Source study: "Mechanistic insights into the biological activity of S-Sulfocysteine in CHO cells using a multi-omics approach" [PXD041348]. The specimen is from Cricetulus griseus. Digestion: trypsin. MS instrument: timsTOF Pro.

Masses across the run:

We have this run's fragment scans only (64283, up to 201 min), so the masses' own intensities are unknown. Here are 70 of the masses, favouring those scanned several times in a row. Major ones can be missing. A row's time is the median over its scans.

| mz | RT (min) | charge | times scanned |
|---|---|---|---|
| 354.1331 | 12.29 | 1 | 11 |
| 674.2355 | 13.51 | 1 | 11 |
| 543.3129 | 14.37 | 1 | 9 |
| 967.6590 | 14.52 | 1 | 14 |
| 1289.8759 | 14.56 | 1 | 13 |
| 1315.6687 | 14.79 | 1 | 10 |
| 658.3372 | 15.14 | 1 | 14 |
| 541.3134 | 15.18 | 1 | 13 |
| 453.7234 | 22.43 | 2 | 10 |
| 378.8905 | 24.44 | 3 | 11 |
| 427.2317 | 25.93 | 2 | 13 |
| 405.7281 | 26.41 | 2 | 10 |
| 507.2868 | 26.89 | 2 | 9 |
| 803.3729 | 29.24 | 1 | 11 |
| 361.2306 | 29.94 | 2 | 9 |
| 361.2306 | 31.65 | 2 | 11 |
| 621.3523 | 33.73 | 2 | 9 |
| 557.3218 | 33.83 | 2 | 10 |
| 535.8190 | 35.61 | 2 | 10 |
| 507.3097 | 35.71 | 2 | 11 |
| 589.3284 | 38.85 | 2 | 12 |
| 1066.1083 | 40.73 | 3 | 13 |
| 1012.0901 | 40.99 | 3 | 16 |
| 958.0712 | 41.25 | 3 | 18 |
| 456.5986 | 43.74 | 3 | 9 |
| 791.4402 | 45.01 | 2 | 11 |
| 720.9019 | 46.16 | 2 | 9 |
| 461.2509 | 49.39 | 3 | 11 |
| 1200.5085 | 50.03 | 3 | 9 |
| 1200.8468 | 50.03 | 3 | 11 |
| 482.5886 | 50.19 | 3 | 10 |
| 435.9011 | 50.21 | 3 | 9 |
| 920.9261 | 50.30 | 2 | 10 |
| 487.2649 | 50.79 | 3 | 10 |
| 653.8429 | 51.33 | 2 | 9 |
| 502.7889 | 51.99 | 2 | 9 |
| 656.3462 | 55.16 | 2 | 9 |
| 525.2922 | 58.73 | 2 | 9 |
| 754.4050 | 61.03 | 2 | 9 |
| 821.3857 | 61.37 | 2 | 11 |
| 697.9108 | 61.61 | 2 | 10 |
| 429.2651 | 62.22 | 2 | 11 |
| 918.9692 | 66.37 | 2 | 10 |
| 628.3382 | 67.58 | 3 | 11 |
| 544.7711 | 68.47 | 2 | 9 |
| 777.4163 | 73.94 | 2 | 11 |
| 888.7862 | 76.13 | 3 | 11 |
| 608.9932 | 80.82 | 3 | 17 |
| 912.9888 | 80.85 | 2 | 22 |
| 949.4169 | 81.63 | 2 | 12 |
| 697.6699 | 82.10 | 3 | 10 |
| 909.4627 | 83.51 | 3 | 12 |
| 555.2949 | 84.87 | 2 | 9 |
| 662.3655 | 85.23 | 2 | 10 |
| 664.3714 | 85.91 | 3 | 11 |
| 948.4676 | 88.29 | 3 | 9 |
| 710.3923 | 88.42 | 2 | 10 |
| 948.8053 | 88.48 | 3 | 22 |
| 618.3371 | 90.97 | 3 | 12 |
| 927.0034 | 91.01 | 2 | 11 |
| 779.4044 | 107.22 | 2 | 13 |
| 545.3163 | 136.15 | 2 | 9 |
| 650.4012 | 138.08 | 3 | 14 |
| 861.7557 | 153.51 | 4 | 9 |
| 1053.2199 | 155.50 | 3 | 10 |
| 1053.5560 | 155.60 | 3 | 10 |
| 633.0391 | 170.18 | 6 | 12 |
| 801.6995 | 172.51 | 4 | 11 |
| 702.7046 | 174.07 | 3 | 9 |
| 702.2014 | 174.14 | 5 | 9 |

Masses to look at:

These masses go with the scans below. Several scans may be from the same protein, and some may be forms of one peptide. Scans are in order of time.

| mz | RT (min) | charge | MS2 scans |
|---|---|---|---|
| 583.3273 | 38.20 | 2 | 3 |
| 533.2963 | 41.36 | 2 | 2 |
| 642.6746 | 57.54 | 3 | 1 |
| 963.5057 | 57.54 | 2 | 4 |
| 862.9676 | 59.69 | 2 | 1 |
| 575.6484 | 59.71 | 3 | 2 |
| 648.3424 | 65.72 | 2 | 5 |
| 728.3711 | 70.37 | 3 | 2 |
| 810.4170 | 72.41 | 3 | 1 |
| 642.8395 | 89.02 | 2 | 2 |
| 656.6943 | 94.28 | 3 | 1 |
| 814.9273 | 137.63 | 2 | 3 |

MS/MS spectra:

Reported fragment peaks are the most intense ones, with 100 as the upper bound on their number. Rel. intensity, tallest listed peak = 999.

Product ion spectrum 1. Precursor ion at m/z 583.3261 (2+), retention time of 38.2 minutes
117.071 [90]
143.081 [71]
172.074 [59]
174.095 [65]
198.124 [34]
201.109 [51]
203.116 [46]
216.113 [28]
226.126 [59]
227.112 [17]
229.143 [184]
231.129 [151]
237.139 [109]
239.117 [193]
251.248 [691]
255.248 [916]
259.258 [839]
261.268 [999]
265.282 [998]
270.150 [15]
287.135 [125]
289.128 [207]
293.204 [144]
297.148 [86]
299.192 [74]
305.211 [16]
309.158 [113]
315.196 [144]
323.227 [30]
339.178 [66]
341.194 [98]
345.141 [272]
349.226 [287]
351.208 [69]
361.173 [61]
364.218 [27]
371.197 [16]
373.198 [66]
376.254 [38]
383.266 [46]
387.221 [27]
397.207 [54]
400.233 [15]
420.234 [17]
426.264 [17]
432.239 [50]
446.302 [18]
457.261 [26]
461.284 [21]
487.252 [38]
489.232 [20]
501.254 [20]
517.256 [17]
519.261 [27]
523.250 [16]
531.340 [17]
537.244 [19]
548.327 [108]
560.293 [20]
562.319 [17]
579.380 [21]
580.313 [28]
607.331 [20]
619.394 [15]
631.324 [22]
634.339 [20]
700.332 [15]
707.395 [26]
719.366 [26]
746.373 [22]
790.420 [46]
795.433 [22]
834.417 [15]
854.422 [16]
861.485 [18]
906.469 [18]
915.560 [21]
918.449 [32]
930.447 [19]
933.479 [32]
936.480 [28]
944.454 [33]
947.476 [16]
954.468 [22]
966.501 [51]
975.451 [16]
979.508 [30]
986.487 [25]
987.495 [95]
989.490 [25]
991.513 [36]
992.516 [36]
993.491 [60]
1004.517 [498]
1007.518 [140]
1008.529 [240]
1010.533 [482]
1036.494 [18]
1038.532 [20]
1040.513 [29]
Suggested sequence: unassigned

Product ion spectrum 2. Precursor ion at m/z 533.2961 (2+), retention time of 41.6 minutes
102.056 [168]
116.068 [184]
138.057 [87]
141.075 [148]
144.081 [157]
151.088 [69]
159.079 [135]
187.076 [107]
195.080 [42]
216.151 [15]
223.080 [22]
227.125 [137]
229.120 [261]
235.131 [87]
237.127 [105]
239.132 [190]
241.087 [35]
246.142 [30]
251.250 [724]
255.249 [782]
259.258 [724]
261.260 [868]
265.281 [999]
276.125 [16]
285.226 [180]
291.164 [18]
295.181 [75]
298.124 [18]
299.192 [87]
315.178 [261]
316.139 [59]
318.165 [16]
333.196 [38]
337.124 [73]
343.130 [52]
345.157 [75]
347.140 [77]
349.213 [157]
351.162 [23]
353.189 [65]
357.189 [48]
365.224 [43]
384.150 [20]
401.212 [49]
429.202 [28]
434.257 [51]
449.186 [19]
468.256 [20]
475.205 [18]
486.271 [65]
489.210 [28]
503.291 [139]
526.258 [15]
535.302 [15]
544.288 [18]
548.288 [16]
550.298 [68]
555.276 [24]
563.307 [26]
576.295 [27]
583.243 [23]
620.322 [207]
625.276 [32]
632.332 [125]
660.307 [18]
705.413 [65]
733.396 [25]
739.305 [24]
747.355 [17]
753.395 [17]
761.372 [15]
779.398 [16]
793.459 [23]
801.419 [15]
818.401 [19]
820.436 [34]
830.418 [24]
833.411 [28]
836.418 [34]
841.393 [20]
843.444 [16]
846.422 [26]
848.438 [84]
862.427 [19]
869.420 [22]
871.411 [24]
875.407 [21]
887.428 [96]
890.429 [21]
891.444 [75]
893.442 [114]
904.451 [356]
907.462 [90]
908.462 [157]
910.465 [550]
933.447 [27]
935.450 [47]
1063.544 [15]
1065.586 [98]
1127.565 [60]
Suggested sequence: (tmtpro)-EEGLSAR
Match confidence: 0.35
Runners-up: something else 0.65
Ion assignments:
102.056: imm. E
315.178: y3-18
434.257: b1
486.271: y5-17
503.291: y5
535.302: a2
563.307: b2
620.322: b3
632.332: y6
705.413: a4
733.396: b4
820.436: b5
1065.586: precursor

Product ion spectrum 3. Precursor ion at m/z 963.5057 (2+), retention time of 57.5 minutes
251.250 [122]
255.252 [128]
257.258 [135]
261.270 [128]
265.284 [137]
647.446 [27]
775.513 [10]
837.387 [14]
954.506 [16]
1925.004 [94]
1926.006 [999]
Suggested sequence: (tmtpro)-SNDTDAQDQPVK(tmtpro)
Match confidence: 0.90
Runners-up: none in contention
Ion assignments:
647.446: y3
775.513: y4
837.387: b5
954.506: precursor-18(2+)
1926.006: precursor

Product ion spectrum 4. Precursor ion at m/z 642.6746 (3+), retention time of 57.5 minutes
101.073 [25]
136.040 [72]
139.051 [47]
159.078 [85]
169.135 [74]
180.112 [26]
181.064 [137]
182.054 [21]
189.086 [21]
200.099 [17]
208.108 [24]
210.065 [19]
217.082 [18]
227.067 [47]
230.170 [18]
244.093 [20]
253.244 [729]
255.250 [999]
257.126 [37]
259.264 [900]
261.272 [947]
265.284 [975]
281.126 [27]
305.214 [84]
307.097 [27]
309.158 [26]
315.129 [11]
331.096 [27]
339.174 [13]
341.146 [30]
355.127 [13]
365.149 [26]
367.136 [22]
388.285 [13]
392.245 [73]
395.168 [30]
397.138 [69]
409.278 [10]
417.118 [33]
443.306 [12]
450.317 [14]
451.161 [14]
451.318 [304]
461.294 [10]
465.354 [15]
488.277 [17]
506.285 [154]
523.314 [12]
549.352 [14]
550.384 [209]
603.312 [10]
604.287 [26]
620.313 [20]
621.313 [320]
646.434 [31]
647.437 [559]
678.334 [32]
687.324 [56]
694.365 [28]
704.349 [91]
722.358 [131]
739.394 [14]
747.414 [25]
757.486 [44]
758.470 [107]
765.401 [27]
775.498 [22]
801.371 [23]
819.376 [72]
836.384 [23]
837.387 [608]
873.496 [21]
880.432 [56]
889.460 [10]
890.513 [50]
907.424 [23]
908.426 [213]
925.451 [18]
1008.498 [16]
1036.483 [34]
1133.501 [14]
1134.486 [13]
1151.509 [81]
The same neutral mass as scan 3, in a different charge state and at about the same time. Recurring here: that scan's b5, y3 and y4.
Suggested sequence: (tmtpro)-SNDTDAQDQPVK(tmtpro)
Match confidence: 0.99
Runners-up: none in contention
Ion assignments:
305.214: tag ion
315.129: int. DAQ
341.146: int. DQP
392.245: b1
451.318: y1
488.277: b2-18
506.285: b2
550.384: y2
604.287: b3-17
621.313: b3
647.437: y3
694.365: a4
704.349: b4-18
722.358: b4
757.486: y4-18
758.470: y4-17
775.498: y4
819.376: b5-18
837.387: b5
873.496: y5-17
880.432: a6
890.513: y5
908.426: b6
1036.483: b7
1133.501: b8-18
1134.486: b8-17
1151.509: b8

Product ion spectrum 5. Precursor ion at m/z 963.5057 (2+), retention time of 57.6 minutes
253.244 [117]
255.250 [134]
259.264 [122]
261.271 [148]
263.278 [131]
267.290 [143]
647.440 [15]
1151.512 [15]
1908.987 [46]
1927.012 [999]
Suggested sequence: (tmtpro)-SNDTDAQDQPVK(tmtpro)
Match confidence: 0.60
Runners-up: something else 0.40
Ion assignments:
647.440: y3
1151.512: b8

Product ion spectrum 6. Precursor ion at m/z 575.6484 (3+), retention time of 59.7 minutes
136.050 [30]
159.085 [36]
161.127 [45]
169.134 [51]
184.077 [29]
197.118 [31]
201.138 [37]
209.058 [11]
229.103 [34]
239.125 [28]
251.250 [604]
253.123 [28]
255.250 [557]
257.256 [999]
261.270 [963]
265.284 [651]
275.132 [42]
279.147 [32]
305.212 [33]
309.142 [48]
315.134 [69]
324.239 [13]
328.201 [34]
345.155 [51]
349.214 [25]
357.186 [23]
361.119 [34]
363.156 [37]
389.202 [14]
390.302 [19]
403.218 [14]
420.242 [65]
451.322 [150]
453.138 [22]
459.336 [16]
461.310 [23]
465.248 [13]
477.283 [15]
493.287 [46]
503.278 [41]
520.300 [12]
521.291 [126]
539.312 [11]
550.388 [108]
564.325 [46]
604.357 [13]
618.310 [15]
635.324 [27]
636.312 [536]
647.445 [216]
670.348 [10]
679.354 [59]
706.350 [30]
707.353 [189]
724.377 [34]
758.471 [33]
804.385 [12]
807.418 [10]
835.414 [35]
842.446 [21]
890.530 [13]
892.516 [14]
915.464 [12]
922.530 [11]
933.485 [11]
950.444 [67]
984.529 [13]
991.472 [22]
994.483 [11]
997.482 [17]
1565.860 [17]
Against scan 4, the neutral mass is about 201.08 Da lighter. Recurring here: that scan's y1, y2, y3 and y5. Moved by the same mass: scan 4's b3 to 420.242 (b1 here), b4 to 521.291 (b2 here), b5 to 636.312 (b3 here), b6 to 707.353 (b4 here), b7 to 835.414 (b5 here).
Suggested sequence: (tmtpro)-DTDAQDQPVK(tmtpro)
Match confidence: 0.99
Runners-up: none in contention
Ion assignments:
420.242: b1
451.322: y1
503.278: b2-18
521.291: b2
550.388: y2
618.310: b3-18
636.312: b3
647.445: y3
707.353: b4
758.471: y4-17
807.418: a5
835.414: b5
890.530: y5
950.444: b6

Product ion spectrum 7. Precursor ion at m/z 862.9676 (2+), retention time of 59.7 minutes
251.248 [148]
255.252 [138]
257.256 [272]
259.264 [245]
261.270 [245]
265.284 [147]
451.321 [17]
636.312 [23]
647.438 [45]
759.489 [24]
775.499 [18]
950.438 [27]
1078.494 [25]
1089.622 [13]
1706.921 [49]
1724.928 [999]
Same neutral mass as scan 6, at another charge and at about the same time. The peaks in common include scan 6's b3, b6, y1 and y3.
Suggested sequence: (tmtpro)-DTDAQDQPVK(tmtpro)
Match confidence: 0.90
Runners-up: none in contention
Ion assignments:
451.321: y1
636.312: b3
647.438: y3
775.499: y4
950.438: b6
1078.494: b7
1089.622: y7
1724.928: precursor

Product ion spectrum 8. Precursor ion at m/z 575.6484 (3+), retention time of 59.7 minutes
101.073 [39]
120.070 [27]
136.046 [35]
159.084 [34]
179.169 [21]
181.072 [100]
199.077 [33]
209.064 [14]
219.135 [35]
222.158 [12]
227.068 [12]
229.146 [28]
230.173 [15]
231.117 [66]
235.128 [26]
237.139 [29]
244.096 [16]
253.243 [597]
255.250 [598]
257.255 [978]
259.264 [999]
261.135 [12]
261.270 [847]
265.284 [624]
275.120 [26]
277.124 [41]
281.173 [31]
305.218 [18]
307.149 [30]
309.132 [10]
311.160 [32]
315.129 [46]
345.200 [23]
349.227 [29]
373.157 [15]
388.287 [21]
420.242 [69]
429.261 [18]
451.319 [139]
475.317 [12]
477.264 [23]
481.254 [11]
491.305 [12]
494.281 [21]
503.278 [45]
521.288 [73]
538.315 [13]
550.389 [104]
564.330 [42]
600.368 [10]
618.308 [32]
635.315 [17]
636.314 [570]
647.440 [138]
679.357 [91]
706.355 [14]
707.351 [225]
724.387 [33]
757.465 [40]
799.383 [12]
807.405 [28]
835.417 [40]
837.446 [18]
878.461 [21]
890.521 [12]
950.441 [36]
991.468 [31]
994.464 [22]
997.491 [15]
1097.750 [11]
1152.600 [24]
The same precursor as scan 6 and at about the same time. The peaks in common include scan 6's b3, b4, b5, b6, y1, y2, y3 and y5.
Suggested sequence: (tmtpro)-DTDAQDQPVK(tmtpro)
Match confidence: 0.99
Runners-up: none in contention
Ion assignments:
420.242: b1
451.319: y1
503.278: b2-18
521.288: b2
550.389: y2
618.308: b3-18
636.314: b3
647.440: y3
679.357: a4
707.351: b4
835.417: b5
890.521: y5
950.441: b6

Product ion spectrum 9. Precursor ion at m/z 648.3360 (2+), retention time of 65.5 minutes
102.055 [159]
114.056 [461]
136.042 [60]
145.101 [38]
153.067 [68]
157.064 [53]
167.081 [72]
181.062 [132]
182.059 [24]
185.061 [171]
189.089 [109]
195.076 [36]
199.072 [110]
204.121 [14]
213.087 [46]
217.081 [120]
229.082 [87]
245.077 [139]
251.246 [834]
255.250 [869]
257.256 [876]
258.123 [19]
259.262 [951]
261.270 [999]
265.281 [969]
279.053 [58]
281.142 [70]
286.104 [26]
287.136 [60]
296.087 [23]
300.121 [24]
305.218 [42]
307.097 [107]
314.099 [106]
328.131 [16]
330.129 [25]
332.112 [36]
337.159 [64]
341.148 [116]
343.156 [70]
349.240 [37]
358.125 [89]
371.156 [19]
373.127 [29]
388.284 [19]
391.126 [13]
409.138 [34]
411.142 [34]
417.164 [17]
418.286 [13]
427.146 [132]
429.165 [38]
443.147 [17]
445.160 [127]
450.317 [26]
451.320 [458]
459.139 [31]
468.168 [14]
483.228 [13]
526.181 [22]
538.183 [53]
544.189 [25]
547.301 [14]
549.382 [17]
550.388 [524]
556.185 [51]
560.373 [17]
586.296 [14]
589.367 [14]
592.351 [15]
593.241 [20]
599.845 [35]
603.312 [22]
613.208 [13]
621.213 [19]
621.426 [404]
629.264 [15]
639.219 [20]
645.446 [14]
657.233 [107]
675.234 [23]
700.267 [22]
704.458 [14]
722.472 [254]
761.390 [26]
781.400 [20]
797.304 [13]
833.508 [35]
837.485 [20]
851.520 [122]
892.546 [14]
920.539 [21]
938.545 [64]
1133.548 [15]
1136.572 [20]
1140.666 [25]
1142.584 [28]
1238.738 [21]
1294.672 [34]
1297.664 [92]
Suggested sequence: (ac)-ADESETAVK(tmtpro)
Match confidence: 0.99
Runners-up: none in contention
Ion assignments:
102.055: imm. E
114.056: b1
229.082: b2
330.129: a3
358.125: b3
417.164: a4
427.146: b4-18
445.160: b4
451.320: y1
550.388: y2
556.185: b5-18
621.426: y3
657.233: b6-18
704.458: y4-18
722.472: y4
833.508: y5-18
851.520: y5
920.539: y6-18
938.545: y6

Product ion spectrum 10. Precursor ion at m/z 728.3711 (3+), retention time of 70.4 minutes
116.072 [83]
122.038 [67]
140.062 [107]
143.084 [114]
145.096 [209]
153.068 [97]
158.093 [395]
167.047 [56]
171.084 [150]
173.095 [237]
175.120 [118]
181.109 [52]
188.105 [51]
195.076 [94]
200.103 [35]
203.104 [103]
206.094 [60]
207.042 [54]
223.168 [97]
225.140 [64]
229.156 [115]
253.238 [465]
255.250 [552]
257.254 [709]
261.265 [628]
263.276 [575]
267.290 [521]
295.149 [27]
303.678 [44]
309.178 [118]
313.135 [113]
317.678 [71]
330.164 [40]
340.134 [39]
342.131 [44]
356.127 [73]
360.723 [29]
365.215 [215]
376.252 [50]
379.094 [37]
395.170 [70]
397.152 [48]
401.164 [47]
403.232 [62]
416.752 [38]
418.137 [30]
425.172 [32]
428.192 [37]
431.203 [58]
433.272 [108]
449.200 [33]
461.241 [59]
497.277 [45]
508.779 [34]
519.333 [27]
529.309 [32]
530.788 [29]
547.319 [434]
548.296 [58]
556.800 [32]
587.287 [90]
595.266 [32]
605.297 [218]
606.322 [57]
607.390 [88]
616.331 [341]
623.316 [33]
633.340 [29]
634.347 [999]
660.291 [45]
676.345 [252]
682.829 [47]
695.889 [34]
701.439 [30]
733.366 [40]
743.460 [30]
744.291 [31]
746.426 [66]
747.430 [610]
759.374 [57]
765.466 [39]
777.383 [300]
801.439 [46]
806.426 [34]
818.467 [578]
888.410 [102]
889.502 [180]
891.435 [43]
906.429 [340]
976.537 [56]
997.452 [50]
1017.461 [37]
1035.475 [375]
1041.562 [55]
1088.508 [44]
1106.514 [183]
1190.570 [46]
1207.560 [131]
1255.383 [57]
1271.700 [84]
Suggested sequence: (tmtpro)-AGNSLAASTAEETAGSAQSR
Match confidence: 0.90
Runners-up: none in contention
Ion assignments:
158.093: y1-17
175.120: y1
200.103: int. AQ
330.164: y7-17(2+)
376.252: b1
433.272: b2
461.241: y4
529.309: b3-18
547.319: b3
587.287: y6-18
595.266: y12-18(2+)
605.297: y6
616.331: b4-18
634.347: b4
676.345: y7
747.430: b5
759.374: y8-18
777.383: y8
801.439: b6-17
818.467: b6
888.410: y9-18
889.502: b7
906.429: y9
976.537: b8
1017.461: y10-18
1035.475: y10
1088.508: y11-18
1106.514: y11
1207.560: y12

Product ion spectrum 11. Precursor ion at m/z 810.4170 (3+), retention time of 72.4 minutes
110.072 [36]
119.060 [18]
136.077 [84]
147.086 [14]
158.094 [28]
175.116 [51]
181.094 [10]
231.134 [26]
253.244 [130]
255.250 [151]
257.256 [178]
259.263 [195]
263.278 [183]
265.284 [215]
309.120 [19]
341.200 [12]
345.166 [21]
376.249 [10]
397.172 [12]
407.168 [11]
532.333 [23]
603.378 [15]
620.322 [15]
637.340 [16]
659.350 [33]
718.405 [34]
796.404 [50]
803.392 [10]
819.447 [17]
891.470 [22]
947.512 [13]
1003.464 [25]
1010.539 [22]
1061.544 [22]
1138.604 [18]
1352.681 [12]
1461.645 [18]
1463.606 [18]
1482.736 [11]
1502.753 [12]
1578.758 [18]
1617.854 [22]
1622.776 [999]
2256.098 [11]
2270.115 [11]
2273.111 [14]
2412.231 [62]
Suggested sequence: (tmtpro)-GAVADTQNTEQTLHQVQER
Match confidence: 0.90
Runners-up: none in contention
Ion assignments:
110.072: imm. H
158.094: y1-17
175.116: y1
532.333: b3
603.378: b4
659.350: y5
718.405: b5
796.404: y6
819.447: b6
891.470: y7-18
947.512: b7
1010.539: y8
1061.544: b8
1138.604: y9
1482.736: y12
1502.753: b12-18

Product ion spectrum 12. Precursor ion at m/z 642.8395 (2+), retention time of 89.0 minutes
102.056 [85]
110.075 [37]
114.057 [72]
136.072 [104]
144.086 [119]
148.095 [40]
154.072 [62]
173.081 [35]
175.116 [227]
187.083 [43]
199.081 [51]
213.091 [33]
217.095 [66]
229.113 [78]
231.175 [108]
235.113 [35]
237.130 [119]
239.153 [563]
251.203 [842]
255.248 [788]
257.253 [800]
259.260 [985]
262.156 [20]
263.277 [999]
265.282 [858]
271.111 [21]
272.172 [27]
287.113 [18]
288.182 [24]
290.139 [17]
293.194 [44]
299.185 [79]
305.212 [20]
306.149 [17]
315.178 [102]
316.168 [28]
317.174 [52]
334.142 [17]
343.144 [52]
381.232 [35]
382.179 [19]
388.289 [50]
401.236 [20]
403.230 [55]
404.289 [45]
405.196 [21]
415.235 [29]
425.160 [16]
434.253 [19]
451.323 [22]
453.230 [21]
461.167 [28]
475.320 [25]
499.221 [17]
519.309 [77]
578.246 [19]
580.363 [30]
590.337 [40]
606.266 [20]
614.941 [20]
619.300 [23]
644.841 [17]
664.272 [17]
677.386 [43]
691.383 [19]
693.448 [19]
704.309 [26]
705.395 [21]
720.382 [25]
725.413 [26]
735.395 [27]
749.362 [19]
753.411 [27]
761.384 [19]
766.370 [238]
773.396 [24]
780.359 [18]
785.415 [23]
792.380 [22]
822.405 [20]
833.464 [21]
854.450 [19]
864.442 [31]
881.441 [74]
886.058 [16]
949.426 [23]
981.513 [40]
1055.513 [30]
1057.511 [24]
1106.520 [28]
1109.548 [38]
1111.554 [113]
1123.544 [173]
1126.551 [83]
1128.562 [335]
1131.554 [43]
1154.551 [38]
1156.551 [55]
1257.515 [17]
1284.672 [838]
Suggested sequence: (tmtpro)-VDFSEVER
Match confidence: 0.85
Runners-up: something else 0.15
Ion assignments:
102.056: imm. E
175.116: y1
305.212: tag ion
403.230: y3
404.289: b1
519.309: b2
619.300: y5
725.413: a4
735.395: b4-18
753.411: b4
766.370: y6
864.442: b5-18
981.513: b6
1284.672: precursor

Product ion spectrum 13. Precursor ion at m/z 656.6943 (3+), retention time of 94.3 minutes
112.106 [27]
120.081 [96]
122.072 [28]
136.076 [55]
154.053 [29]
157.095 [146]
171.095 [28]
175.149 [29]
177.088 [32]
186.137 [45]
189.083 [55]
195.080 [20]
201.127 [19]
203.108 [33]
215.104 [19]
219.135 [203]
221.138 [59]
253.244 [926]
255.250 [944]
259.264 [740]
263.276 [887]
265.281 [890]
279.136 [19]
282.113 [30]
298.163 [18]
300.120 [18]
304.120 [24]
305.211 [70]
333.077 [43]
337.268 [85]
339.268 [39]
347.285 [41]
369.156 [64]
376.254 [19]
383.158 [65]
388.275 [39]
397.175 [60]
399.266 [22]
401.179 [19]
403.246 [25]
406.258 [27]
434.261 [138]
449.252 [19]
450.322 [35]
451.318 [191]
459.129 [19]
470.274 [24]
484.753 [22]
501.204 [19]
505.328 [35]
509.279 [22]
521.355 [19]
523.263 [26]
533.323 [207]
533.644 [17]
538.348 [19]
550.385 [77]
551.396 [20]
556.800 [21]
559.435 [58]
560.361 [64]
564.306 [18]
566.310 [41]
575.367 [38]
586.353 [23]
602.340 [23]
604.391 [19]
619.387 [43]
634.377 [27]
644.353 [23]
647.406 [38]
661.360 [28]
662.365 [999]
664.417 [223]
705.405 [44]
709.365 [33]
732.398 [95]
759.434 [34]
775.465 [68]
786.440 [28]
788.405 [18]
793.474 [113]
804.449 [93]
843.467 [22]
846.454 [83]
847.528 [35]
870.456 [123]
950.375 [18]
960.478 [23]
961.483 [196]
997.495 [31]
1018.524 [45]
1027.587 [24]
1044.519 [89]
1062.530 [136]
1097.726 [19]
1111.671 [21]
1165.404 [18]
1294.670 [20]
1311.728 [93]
Suggested sequence: (tmtpro)-EVEPSDTIENVK(tmtpro)
Match confidence: 0.99
Runners-up: none in contention
Ion assignments:
300.120: int. PSD
406.258: a1
434.261: b1
451.318: y1
505.328: a2
533.323: b2
550.385: y2
634.377: a3
644.353: b3-18
647.406: y3-17
662.365: b3
709.365: y10-18(2+)
759.434: b4
775.465: y4-18
793.474: y4
846.454: b5
961.483: b6
1044.519: b7-18
1062.530: b7

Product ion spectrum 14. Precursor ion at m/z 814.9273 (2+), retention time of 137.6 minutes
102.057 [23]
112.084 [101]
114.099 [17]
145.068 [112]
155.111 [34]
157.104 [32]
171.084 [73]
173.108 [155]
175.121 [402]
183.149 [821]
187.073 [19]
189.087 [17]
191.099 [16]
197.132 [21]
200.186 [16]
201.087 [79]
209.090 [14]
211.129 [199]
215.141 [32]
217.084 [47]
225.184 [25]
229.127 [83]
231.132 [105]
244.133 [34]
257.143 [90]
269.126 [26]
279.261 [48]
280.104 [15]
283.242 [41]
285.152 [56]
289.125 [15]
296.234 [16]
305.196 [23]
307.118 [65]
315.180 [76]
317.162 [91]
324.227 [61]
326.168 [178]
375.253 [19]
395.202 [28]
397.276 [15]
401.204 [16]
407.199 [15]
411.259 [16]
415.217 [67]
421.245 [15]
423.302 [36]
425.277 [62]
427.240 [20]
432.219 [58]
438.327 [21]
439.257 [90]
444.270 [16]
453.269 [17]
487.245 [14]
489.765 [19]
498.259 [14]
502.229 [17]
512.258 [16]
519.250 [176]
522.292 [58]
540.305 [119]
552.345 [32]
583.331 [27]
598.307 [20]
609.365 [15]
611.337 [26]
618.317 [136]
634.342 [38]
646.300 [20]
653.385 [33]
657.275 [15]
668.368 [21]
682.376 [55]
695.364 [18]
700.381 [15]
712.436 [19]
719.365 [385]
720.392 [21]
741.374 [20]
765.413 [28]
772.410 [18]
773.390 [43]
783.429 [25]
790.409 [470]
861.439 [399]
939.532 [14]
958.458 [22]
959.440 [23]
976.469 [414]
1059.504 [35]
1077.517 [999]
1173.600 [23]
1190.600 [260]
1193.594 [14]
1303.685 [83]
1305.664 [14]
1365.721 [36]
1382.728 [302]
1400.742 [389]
Suggested sequence: (ac)-SVPLLTDAATVSGAER
Match confidence: 0.99
Runners-up: none in contention
Ion assignments:
175.121: y1
187.073: int. DA
189.087: int. TD-28
201.087: int. AE
215.141: int. LT
217.084: int. TD
324.227: int. PLL
326.168: b3
401.204: int. LTDA
411.259: a4
421.245: b4-18
425.277: int. PLLT
432.219: y4
439.257: b4
502.229: y5-17
519.250: y5
540.305: int. PLLTD
552.345: b5
611.337: int. PLLTDA
618.317: y6
653.385: b6
719.365: y7
772.410: y8-18
773.390: y8-17
790.409: y8
861.439: y9
958.458: y10-18
959.440: y10-17
976.469: y10
1059.504: y11-18
1077.517: y11
1190.600: y12
1303.685: y13
1382.728: y14-18
1400.742: y14

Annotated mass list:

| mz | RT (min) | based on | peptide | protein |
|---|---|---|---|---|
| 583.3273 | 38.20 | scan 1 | unknown | - |
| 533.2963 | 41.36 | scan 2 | (tmtpro)-EEGLSAR (only a guess) | Vesicle-associated membrane protein-associated protein B (G3GWU4), if the peptide is right |
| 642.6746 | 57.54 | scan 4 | (tmtpro)-SNDTDAQDQPVK(tmtpro) | Nmt1 |
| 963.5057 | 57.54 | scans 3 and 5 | (tmtpro)-SNDTDAQDQPVK(tmtpro) | Nmt1 |
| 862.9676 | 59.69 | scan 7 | (tmtpro)-DTDAQDQPVK(tmtpro) | Nmt1 |
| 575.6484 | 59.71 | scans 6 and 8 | (tmtpro)-DTDAQDQPVK(tmtpro) | Nmt1 |
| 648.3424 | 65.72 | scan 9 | (ac)-ADESETAVK(tmtpro) | Nmt1 |
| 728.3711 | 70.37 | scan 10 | (tmtpro)-AGNSLAASTAEETAGSAQSR | Lamb2 |
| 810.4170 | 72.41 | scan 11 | (tmtpro)-GAVADTQNTEQTLHQVQER | Lamb2 |
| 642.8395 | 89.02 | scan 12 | (tmtpro)-VDFSEVER | Serpine1 |
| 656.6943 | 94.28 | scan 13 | (tmtpro)-EVEPSDTIENVK(tmtpro) | Polyubiquitin (P62976) |
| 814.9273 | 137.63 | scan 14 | (ac)-SVPLLTDAATVSGAER | palmitoyl-protein hydrolase (A0A3L7I8J4) |

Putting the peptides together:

- Scans 3, 4, 6, 7, 8 and 9: 3 peptides of Glycylpeptide N-tetradecanoyltransferase (Nmt1, A0A8C2MNF6). These scans cover residues 2-10 and 68-79 of its 495 residues. Scan 5 may belong here too.
- Scans 10 and 11: 2 peptides of Laminin subunit beta-2 (Lamb2, G3IB69). These scans cover residues 1629-1647 and 1677-1696 of its 1800 residues.